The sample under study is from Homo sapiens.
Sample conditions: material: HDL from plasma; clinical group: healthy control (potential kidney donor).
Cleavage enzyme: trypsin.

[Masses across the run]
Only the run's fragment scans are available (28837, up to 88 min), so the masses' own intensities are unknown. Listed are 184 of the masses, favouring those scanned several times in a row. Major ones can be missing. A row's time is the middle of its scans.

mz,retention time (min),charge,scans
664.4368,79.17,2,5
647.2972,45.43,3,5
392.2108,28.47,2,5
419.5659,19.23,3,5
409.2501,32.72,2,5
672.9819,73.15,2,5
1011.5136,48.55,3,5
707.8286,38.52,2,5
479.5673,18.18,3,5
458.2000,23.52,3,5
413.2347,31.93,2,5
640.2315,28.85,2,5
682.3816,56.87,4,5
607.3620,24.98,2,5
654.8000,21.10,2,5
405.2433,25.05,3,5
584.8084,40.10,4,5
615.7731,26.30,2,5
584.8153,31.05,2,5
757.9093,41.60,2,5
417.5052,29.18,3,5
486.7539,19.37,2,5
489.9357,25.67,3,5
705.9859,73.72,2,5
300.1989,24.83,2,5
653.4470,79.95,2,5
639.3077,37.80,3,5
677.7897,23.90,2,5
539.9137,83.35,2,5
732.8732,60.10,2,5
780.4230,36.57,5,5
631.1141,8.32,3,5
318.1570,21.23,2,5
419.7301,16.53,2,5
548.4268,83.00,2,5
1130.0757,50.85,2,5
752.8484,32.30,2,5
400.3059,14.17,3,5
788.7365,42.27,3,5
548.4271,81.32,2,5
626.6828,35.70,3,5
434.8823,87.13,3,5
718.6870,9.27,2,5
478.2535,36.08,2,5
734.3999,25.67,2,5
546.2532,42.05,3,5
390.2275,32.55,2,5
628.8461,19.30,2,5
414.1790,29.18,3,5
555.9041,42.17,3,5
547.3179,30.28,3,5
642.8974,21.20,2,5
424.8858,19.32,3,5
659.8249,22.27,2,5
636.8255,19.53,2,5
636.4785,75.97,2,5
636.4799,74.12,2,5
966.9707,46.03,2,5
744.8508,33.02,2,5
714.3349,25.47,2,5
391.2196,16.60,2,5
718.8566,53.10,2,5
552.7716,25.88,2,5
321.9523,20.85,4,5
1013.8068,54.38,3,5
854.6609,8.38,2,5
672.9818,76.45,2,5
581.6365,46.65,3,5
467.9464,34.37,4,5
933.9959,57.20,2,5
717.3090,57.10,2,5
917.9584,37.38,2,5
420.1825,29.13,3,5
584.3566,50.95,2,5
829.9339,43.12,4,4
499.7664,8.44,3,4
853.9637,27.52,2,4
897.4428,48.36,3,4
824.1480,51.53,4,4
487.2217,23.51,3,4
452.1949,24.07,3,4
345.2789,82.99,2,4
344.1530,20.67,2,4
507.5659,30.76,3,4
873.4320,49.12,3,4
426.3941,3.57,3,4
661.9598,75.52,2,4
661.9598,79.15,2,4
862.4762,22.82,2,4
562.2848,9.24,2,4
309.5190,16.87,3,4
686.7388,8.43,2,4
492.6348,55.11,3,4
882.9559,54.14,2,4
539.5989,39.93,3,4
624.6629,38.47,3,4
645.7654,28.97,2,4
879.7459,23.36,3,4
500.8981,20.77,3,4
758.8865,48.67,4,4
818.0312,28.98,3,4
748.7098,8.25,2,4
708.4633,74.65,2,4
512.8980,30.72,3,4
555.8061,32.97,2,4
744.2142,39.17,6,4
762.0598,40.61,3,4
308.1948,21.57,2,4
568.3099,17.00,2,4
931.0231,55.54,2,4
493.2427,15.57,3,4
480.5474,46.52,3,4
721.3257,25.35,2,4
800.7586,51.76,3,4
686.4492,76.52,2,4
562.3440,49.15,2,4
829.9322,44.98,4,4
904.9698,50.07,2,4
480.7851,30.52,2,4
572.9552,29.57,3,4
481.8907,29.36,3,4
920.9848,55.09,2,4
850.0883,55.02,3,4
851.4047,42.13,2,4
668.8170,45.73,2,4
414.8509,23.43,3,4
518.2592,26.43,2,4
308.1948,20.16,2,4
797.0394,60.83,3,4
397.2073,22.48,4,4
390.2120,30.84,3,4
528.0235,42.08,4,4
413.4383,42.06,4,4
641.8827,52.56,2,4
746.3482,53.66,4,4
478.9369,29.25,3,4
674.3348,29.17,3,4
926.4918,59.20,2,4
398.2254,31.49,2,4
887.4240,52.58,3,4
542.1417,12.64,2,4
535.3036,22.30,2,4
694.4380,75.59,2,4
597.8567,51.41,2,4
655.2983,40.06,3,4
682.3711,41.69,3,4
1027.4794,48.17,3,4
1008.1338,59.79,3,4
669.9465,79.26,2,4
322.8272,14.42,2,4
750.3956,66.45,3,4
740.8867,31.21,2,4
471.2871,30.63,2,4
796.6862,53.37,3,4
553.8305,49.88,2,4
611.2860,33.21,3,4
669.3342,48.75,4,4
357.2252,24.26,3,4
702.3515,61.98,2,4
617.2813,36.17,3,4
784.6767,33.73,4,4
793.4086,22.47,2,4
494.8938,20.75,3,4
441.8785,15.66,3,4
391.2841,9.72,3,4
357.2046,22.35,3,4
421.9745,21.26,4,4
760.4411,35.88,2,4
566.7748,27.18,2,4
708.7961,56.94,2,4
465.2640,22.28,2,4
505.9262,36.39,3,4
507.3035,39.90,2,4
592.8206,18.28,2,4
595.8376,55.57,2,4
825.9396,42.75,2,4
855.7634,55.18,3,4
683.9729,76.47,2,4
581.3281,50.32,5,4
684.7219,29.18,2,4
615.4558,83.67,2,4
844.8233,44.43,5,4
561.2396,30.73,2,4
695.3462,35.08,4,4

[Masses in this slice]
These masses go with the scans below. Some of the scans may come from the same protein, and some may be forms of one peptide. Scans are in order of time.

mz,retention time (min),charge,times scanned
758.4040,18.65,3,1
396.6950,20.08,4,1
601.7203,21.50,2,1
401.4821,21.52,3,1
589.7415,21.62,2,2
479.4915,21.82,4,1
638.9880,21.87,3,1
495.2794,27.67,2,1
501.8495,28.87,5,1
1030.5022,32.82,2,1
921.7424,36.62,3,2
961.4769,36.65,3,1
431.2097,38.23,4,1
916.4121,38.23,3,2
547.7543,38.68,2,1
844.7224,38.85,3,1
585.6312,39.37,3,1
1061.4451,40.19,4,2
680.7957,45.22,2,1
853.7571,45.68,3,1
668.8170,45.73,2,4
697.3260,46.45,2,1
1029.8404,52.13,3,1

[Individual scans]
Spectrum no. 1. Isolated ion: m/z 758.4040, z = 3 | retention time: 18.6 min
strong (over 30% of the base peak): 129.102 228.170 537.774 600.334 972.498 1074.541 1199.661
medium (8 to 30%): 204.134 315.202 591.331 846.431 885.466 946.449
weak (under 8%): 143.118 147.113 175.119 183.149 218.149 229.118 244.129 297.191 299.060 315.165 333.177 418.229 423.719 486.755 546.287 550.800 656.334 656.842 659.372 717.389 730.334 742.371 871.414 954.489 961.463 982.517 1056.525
Identified fragments: no ion series assigned
Rank 1: unassigned

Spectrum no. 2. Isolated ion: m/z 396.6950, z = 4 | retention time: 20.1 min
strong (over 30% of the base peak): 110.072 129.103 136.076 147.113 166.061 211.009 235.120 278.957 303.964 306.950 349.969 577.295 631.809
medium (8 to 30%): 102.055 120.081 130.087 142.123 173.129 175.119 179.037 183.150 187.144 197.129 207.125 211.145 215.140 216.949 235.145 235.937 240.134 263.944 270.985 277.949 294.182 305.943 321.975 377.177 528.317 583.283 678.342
Identified fragments:
102.06: immonium E
110.07: immonium H
120.08: immonium F
129.10: y1-H2O
130.09: y1-NH3
147.11: y1
294.18: y2
583.28: y9++
631.81: y10++
Rank 1: SPHPPEKC[Carbamidomethyl]VEEFK, probability 0.90

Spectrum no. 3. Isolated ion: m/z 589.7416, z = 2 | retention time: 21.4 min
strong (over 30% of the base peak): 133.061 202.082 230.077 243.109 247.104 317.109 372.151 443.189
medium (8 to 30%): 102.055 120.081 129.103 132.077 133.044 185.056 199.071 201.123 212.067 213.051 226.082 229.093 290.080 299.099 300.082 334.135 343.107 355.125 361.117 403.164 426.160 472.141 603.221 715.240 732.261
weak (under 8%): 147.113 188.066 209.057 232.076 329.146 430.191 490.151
Identified fragments:
102.06: immonium E
133.04: immonium C(cam)
133.06: y1
201.12: internal LS
202.08: internal SN
226.08: b2-NH3
229.09: y2-H2O
230.08: y2-NH3
232.08: internal AC[Carbamidomethyl]
243.11: b2
247.10: y2
290.08: internal C[Carbamidomethyl]E
317.11: y3-NH3
329.15: internal QEA
334.14: y3
343.11: internal EAC[Carbamidomethyl]-H2O
355.13: b3-NH3
361.12: internal EAC[Carbamidomethyl]
372.15: b3
403.16: internal C[Carbamidomethyl]EL
426.16: b4-NH3
430.19: y4-NH3
443.19: b4
603.22: b5
715.24: b6-NH3
732.26: b6
Rank 1: NQEAC[Carbamidomethyl]ELSNN, probability 0.99

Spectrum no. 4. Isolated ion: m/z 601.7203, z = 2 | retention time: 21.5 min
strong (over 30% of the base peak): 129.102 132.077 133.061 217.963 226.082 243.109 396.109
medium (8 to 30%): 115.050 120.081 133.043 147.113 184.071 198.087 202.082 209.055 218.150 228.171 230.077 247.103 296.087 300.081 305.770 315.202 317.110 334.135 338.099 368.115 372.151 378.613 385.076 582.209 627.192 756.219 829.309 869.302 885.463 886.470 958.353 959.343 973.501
Relative to scan 3, this peptide measures about 23.96 Da heavier. Shared peaks include that scan's b2, b3, y1, y2 and y3. Moved by the same mass: scan 3's b6 to 756.22.
Identified fragments:
115.05: y1-H2O
133.04: immonium C(cam)
133.06: y1
226.08: b2-NH3
230.08: y2-NH3
243.11: b2
247.10: y2
317.11: y3-NH3
334.14: y3
372.15: b3
385.08: internal AC[Carbamidomethyl]E[Cation:Al]
582.21: y5-H2O
756.22: b6
869.30: b7
Rank 1: NQEAC[Carbamidomethyl]ELSNN plus an aluminium ion in place of three protons (+23.958 Da), site not determined, probability 0.90

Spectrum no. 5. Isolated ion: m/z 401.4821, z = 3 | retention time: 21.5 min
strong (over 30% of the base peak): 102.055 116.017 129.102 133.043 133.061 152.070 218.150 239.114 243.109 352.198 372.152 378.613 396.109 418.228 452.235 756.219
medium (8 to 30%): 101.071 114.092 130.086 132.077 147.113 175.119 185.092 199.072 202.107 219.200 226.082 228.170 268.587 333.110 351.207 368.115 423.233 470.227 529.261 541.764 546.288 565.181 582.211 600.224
Identified fragments:
101.07: immonium Q
102.06: immonium E
133.04: immonium C(cam)
133.06: y1
226.08: b2-NH3
243.11: b2
368.12: a3
396.11: b3
756.22: b6
Rank 1: NQEAC[Carbamidomethyl]ELSNN, carrying an aluminium ion in place of three protons (+23.958 Da) at an undetermined site, probability 0.40

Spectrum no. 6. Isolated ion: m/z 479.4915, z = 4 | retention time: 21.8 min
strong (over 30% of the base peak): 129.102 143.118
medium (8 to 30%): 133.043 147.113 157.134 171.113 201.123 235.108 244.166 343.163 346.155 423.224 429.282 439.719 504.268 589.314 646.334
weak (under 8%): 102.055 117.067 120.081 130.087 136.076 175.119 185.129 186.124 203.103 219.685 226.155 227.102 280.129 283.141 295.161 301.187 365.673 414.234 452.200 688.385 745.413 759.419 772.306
Identified fragments:
102.06: immonium E
129.10: y1-H2O
130.09: y1-NH3
133.04: immonium C(cam)
143.12: a2
147.11: y1
171.11: b2
186.12: internal GK
226.16: y2-H2O
227.10: internal PE
244.17: y2
295.16: y5++
343.16: b4
346.16: internal C[Carbamidomethyl]GK
414.23: internal DK[Carbamidomethyl]L
429.28: y4
589.31: y5
688.39: y6
759.42: y7
Rank 1: AVGDK[Carbamidomethyl]LPEC[Carbamidomethyl]EAVC[Carbamidomethyl]GKPK, probability 0.25; or AVGDKLPEC[Carbamidomethyl]E[Carbamidomethyl]AVC[Carbamidomethyl]GKPK, probability 0.20; or AVGDKLPE[Carbamidomethyl]C[Carbamidomethyl]EAVC[Carbamidomethyl]GKPK, probability 0.15; or AVGD[Carbamidomethyl]KLPEC[Carbamidomethyl]EAVC[Carbamidomethyl]GKPK, probability 0.05
Localization is not certain.

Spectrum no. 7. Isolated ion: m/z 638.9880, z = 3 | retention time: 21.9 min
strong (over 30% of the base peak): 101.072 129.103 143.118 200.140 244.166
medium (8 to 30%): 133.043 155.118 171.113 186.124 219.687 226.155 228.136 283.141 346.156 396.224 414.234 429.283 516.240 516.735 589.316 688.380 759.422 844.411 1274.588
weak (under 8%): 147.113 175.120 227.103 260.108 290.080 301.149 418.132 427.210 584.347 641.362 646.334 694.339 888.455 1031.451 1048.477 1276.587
Identified fragments:
101.07: a1
129.10: y1-H2O
133.04: immonium C(cam)
143.12: internal AV-CO
147.11: y1
171.11: internal AV
186.12: internal GK
200.14: a2
226.16: y2-H2O
227.10: internal PE
228.14: b2
244.17: y2
260.11: internal VC[Carbamidomethyl]
290.08: internal EC[Carbamidomethyl]
301.15: internal GDK
346.16: internal C[Carbamidomethyl]GK
414.23: internal GDKL
429.28: y4
516.24: y9-NH3++
589.32: y5
641.36: b6
688.38: y6
694.34: y12++
759.42: y7
844.41: y15++
888.46: y8
1274.59: y11
Rank 1: [Carbamidomethyl]-AVGDKLPEC[Carbamidomethyl]EAVC[Carbamidomethyl]GKPK, probability 0.50; or AVGDK[Carbamidomethyl]LPEC[Carbamidomethyl]EAVC[Carbamidomethyl]GKPK, probability 0.15; or AVGD[Carbamidomethyl]KLPEC[Carbamidomethyl]EAVC[Carbamidomethyl]GKPK, probability 0.10
Localization is not certain.

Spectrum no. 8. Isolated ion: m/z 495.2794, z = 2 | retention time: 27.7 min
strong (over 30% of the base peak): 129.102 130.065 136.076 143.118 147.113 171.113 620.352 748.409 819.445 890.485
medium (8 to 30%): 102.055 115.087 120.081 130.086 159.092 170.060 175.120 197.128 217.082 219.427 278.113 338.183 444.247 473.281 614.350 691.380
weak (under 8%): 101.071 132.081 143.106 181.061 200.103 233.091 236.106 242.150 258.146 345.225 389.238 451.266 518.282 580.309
Identified fragments:
101.07: immonium Q
120.08: immonium F
143.12: a2
171.11: b2
175.12: y1
200.10: internal AAG
242.15: b3
345.23: y3
473.28: y4
620.35: y5
748.41: y7
819.45: y8
890.49: y9
Rank 1: VAAGAFQGLR, probability 0.99

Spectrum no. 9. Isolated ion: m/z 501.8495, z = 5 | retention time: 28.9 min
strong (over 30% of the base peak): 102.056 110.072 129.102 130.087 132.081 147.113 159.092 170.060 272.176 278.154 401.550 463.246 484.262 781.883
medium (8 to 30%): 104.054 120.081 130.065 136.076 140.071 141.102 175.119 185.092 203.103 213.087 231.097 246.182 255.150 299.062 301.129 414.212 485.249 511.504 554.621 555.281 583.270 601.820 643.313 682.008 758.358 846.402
Identified fragments:
102.06: immonium E
104.05: immonium M
110.07: immonium H
129.10: y1-H2O
130.09: y1-NH3
136.08: immonium Y
147.11: y1
159.09: immonium W
272.18: a2
278.15: y2
401.55: y10+++
414.21: internal IYH
601.82: y10++
781.88: y14++
846.40: y15++
Rank 1: WIYHLTEGSTDLRTEGRPDMK, probability 0.90

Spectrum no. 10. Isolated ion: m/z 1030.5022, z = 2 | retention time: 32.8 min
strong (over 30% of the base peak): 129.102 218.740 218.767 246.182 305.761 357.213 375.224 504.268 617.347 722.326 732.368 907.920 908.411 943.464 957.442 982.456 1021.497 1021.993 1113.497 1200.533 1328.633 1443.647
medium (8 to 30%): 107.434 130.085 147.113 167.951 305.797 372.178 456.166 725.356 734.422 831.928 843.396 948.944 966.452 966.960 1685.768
Identified fragments:
129.10: y1-H2O
130.09: y1-NH3
147.11: y1
246.18: y2
357.21: y3-H2O
372.18: internal LEE
375.22: y3
504.27: y4
617.35: y5
722.33: b12++
732.37: y6
843.40: b14++
907.92: b15++
948.94: b16-NH3++
957.44: b16++
1021.50: precursor-H2O++
1021.99: precursor-NH3++
1200.53: b10
1328.63: b11
1443.65: b12
1685.77: b14
Rank 1: ETASLRQ[Deamidated]EM[Oxidation]HKDLEEVK, probability 0.75

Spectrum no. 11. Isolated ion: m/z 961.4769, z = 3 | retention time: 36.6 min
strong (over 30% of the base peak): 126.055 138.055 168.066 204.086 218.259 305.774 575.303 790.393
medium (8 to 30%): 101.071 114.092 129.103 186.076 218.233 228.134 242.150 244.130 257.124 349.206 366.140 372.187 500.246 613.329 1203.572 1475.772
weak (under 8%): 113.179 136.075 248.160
Identified fragments:
101.07: immonium Q
129.10: y1-H2O
136.08: immonium Y
244.13: b3
248.16: y2
349.21: y3
372.19: b4
500.25: b5
575.30: y5
613.33: b6
790.39: y7
1203.57: y11
Rank 1: SGVQQLIQYYQDQKDANISQPETTK, probability 0.90

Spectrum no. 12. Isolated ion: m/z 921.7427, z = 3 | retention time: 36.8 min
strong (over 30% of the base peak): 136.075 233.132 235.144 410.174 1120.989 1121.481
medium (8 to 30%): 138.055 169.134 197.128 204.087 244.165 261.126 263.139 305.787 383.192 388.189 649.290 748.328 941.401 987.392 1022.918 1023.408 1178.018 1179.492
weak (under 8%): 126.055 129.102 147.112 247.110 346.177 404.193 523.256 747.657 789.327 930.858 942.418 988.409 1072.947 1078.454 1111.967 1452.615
Identified fragments:
129.10: y1-H2O
136.08: immonium Y
147.11: y1
169.13: internal PV-CO
197.13: internal PV
233.13: internal M[Oxidation]L-CO
235.14: a2
244.17: y2
247.11: internal VM[Oxidation]
261.13: internal M[Oxidation]L
263.14: b2
346.18: b3-CH4SO
383.19: internal PVAD
404.19: y3
410.17: b3
523.26: b4
649.29: y6
941.40: y8
987.39: y16++
1022.92: y17++
1078.45: y9
1111.97: y19-H2O++
1120.99: y19++
1121.48: b19-NH3++
1179.49: y10
1452.62: y12
Rank 1: YVM[Oxidation]LPVADQYDC[Carbamidomethyl]ITHYEGSTC[Carbamidomethyl]PK, probability 0.99

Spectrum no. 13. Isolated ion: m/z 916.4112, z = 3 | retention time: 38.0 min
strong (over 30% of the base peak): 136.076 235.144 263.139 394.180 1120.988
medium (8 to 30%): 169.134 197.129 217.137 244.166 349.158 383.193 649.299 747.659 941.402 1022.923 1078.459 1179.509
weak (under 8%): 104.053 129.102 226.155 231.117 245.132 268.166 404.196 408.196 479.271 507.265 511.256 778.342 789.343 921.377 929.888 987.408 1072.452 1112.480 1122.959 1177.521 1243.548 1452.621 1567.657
Relative to scan 12, the neutral mass is about 15.99 Da lighter. Recurring here: that scan's y6, y8, y9, y10, y12, y16++, y17++ and y19++. Moved by the same mass: that scan's b3 to 394.18, b4 to 507.27.
Identified fragments:
104.05: immonium M
129.10: y1-H2O
136.08: immonium Y
169.13: internal PV-CO
197.13: internal PV
226.16: y2-H2O
231.12: internal VM
235.14: a2
244.17: y2
245.13: b2-H2O
263.14: b2
268.17: internal PVA
383.19: internal PVAD
394.18: b3
404.20: y3
479.27: a4
507.27: b4
649.30: y6
778.34: y7
921.38: y15-NH3++
929.89: y15++
941.40: y8
987.41: y16++
1022.92: y17++
1072.45: y18++
1078.46: y9
1112.48: y19-NH3++
1120.99: y19++
1177.52: y20++
1179.51: y10
1452.62: y12
1567.66: y13
Rank 1: YVMLPVADQYDC[Carbamidomethyl]ITHYEGSTC[Carbamidomethyl]PK, probability 0.99

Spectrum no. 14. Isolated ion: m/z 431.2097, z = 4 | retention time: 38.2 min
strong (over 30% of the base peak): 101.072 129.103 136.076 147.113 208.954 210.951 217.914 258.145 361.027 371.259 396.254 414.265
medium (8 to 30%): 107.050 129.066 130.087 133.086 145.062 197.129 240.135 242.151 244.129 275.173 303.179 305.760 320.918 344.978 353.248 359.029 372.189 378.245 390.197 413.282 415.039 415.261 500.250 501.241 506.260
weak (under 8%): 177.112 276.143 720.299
Identified fragments:
101.07: immonium Q
129.10: y1-H2O
130.09: y1-NH3
136.08: immonium Y
145.06: b2
147.11: y1
244.13: b3
258.15: y2-NH3
275.17: y2
372.19: b4
500.25: b5
Rank 1: SGVQQLIQYYQDQK, carrying an aluminium ion in place of three protons (+23.958 Da) at an undetermined site, probability 0.40

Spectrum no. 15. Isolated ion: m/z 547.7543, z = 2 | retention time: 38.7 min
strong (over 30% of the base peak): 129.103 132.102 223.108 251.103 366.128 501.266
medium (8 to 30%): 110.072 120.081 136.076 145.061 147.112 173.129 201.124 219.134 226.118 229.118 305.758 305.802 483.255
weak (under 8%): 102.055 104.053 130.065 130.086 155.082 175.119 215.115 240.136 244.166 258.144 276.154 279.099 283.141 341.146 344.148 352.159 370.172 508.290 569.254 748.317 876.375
Identified fragments:
132.10: y1
136.08: immonium Y
145.06: internal GS
155.08: internal PG
201.12: y2-H2O
219.13: y2
223.11: a2
226.12: internal PGA
229.12: internal DL
251.10: b2
258.14: y3-H2O
276.15: y3
279.10: internal YD
283.14: internal PGAG
341.15: internal DPGA
344.15: internal DLD
366.13: b3
370.17: internal PGAGS
483.26: y6-H2O
501.27: y6
748.32: b7
876.38: b9
Rank 1: SYDLDPGAGSL, probability 0.99

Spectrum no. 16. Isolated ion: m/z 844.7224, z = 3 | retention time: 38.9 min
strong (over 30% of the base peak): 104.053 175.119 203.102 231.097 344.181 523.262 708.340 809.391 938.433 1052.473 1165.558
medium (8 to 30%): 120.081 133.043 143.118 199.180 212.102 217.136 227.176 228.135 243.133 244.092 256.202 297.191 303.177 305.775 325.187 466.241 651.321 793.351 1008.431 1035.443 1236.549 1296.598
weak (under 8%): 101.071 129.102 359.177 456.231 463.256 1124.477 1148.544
Identified fragments:
101.07: immonium Q
104.05: immonium M
120.08: immonium F
133.04: immonium C(cam)
175.12: y1
203.10: a2
212.10: internal PGG
228.14: internal LN
231.10: b2
243.13: internal EL
244.09: internal NE
303.18: y2
325.19: internal PGGI
344.18: b3
359.18: internal MLN
456.23: internal PGGIM
466.24: y3
523.26: y4
651.32: y5
708.34: y6
809.39: y7
938.43: y8
1035.44: y9-NH3
1052.47: y9
1165.56: y10
1236.55: b12
1296.60: y11
Rank 1: TELFSSSC[Carbamidomethyl]PGGIMLNETGQGYQR, probability 0.99

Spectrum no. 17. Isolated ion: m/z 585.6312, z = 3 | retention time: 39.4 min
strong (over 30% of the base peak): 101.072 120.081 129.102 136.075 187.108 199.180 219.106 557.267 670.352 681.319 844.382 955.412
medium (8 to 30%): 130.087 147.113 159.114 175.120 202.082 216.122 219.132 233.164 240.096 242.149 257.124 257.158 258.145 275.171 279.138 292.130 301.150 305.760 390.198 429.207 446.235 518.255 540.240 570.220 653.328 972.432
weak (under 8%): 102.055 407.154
Identified fragments:
101.07: immonium Q
129.10: y1-H2O
130.09: y1-NH3
136.08: immonium Y
147.11: y1
202.08: b2
242.15: internal QL
257.12: internal QQ
258.15: y2-NH3
275.17: y2
292.13: internal QY
301.15: b3
390.20: y3
407.15: internal YQD
429.21: b4
518.26: y4
540.24: b5-NH3
557.27: b5
570.22: internal YYQD
653.33: b6-NH3
670.35: b6
681.32: y5
844.38: y6
955.41: y7-NH3
972.43: y7
Rank 1: [Carbamidomethyl]-SGVQQLIQYYQDQK, probability 0.70

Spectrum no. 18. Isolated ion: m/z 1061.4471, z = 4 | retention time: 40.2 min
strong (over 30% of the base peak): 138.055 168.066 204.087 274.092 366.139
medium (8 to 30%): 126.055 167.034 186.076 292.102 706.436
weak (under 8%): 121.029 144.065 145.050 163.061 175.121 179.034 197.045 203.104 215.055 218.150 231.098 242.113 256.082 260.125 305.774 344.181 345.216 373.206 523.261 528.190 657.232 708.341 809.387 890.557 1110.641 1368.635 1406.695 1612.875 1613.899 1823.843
Identified fragments: no ion series assigned
Rank 1: unknown

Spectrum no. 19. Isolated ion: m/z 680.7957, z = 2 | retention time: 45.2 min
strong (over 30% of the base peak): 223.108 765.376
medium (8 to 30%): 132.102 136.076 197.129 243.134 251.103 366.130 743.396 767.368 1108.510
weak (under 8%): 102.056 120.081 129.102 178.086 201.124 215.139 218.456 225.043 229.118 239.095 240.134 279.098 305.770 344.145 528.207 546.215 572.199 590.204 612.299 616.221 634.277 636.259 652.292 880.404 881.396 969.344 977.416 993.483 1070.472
Identified fragments:
102.06: immonium E
132.10: y1
136.08: immonium Y
201.12: internal SL
223.11: a2
229.12: internal DL
243.13: y2-H2O
251.10: b2
279.10: internal YD
366.13: b3
743.40: y8
969.34: b10-H2O
Rank 1: SYDLDPGAGSLEI with an aluminium ion in place of three protons (+23.958 Da); the site is not settled, probability 0.40

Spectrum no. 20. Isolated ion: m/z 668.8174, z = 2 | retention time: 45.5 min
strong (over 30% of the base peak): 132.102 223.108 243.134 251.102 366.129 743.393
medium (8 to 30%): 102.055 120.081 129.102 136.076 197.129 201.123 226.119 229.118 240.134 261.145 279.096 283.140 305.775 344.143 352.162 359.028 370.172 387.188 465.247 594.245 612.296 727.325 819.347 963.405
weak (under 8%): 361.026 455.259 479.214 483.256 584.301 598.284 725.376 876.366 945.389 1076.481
Against scan 15, the neutral mass is about 242.13 Da heavier. Recurring here: that scan's b2, b3, b9 and y1. Moved by the same mass: that scan's y6 to 743.39 (y8 here).
Identified fragments:
102.06: immonium E
132.10: y1
136.08: immonium Y
201.12: internal SL
223.11: a2
226.12: internal PGA
229.12: internal DL
243.13: y2-H2O
251.10: b2
261.15: y2
279.10: internal YD
283.14: internal PGAG
344.14: internal DLD
366.13: b3
370.17: internal PGAGS
387.19: internal GSLE
479.21: b4
483.26: internal PGAGSL
594.25: b5
725.38: y8-H2O
743.39: y8
819.35: b8
876.37: b9
945.39: b10-H2O
963.41: b10
1076.48: b11
Rank 1: SYDLDPGAGSLEI, probability 0.99

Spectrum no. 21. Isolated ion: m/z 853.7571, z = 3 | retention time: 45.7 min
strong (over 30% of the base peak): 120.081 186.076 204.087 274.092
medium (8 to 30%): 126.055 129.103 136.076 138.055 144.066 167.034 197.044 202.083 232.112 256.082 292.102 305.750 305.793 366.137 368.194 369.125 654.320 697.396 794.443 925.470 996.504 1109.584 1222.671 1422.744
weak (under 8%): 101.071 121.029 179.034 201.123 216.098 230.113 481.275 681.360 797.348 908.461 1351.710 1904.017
Identified fragments: no ion series assigned
Rank 1: unassigned

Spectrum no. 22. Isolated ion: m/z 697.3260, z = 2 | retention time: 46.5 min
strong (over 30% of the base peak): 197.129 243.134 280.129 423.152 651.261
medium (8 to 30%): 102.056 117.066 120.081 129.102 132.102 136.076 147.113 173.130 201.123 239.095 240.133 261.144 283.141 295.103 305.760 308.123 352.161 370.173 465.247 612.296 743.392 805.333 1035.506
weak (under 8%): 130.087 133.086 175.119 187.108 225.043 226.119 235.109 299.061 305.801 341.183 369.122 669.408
Against scan 20, this peptide measures about 57.02 Da heavier. Shared peaks include that scan's y1, y2 and y8. Moved by the same mass: scan 20's b2 to 308.12, b3 to 423.15, b5 to 651.26.
Identified fragments:
102.06: immonium E
117.07: a1
132.10: y1
136.08: immonium Y
173.13: internal SL-CO
201.12: internal SL
226.12: internal PGA
243.13: y2-H2O
261.14: y2
280.13: a2
283.14: internal PGAG
308.12: b2
370.17: internal PGAGS
423.15: b3
651.26: b5
743.39: y8
805.33: b7
Rank 1: [Carbamidomethyl]-SYDLDPGAGSLEI, probability 0.75

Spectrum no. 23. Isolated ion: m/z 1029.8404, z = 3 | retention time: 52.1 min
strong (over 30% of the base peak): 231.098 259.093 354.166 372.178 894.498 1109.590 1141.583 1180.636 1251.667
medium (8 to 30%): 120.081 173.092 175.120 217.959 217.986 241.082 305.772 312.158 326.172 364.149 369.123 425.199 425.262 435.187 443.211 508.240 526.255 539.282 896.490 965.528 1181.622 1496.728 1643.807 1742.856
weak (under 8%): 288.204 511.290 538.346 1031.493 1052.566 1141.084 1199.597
Identified fragments:
120.08: immonium F
173.09: internal AT
175.12: y1
231.10: a2
241.08: b2-H2O
259.09: b2
288.20: y2
312.16: internal DPV
354.17: b3-H2O
364.15: internal TFD
372.18: b3
425.20: b4-H2O
425.26: y3
435.19: internal ATFD
443.21: b4
526.26: b5-H2O
538.35: y4
539.28: internal PVDNI
894.50: y7
965.53: y8
1052.57: y9
1109.59: y10
1141.08: y21++
1141.58: y21++ isotope
1180.64: y11
1251.67: y12
1496.73: y14
1643.81: y15
1742.86: y16
Rank 1: EELATFDPVDNIVFNMAAGSAPMQLHLR picked at isotope +1, probability 0.85

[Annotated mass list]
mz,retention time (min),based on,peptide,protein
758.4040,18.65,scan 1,unknown,-
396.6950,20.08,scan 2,SPHPPEKC[Carbamidomethyl]VEEFK,APOM
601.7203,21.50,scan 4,NQEAC[Carbamidomethyl]ELSNN with an aluminium ion in place of three protons (+23.958 Da) (unlocalised),APOM
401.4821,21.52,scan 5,NQEAC[Carbamidomethyl]ELSNN with an aluminium ion in place of three protons (+23.958 Da) (unlocalised) (only a guess),"APOM, if the peptide is right"
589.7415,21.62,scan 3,NQEAC[Carbamidomethyl]ELSNN,APOM
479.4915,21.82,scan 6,AVGDK[Carbamidomethyl]LPEC[Carbamidomethyl]EAVC[Carbamidomethyl]GKPK (only a guess),"HPR (or a close relative), if the peptide is right"
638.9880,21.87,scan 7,[Carbamidomethyl]-AVGDKLPEC[Carbamidomethyl]EAVC[Carbamidomethyl]GKPK (only a guess),"HPR (or a close relative), if the peptide is right"
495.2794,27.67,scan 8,VAAGAFQGLR,LRG1
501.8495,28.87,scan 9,WIYHLTEGSTDLRTEGRPDMK,APOM
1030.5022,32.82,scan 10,ETASLRQ[Deamidated]EM[Oxidation]HKDLEEVK (uncertain),"APOA1 of Bos taurus, a contaminant, if the peptide is right"
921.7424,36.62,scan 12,YVM[Oxidation]LPVADQYDC[Carbamidomethyl]ITHYEGSTC[Carbamidomethyl]PK,HPR
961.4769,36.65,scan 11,SGVQQLIQYYQDQKDANISQPETTK,APOF
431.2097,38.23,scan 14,"SGVQQLIQYYQDQK plus an aluminium ion in place of three protons (+23.958 Da), site not determined (only a guess)","APOF, if the peptide is right"
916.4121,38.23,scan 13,YVMLPVADQYDC[Carbamidomethyl]ITHYEGSTC[Carbamidomethyl]PK,HPR
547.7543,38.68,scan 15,SYDLDPGAGSL,APOF
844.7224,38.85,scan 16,TELFSSSC[Carbamidomethyl]PGGIMLNETGQGYQR,APOM
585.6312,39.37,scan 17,[Carbamidomethyl]-SGVQQLIQYYQDQK (uncertain),"APOF, if the peptide is right"
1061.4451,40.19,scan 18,unknown,-
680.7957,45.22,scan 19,SYDLDPGAGSLEI with an aluminium ion in place of three protons (+23.958 Da); the site is not settled (only a guess),"APOF, if the peptide is right"
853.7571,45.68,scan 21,unknown,-
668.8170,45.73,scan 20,SYDLDPGAGSLEI,APOF
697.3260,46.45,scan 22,[Carbamidomethyl]-SYDLDPGAGSLEI (uncertain),"APOF, if the peptide is right"
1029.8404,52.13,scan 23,EELATFDPVDNIVFNMAAGSAPMQLHLR picked at isotope +1,APOM

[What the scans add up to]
- Scans 2, 3, 4, 9, 16 and 23: 5 peptides of Apolipoprotein M (APOM, O95445). These scans cover residues 58-85, 100-143, 150-162 and 179-188 of its 188 residues. Scan 5 may belong here too.
- Scans 11, 15 and 20: 3 peptides of Apolipoprotein F (APOF, Q13790). These scans cover residues 251-275 and 314-326 of its 326 residues. Scans 14, 17, 19 and 22 may belong here too.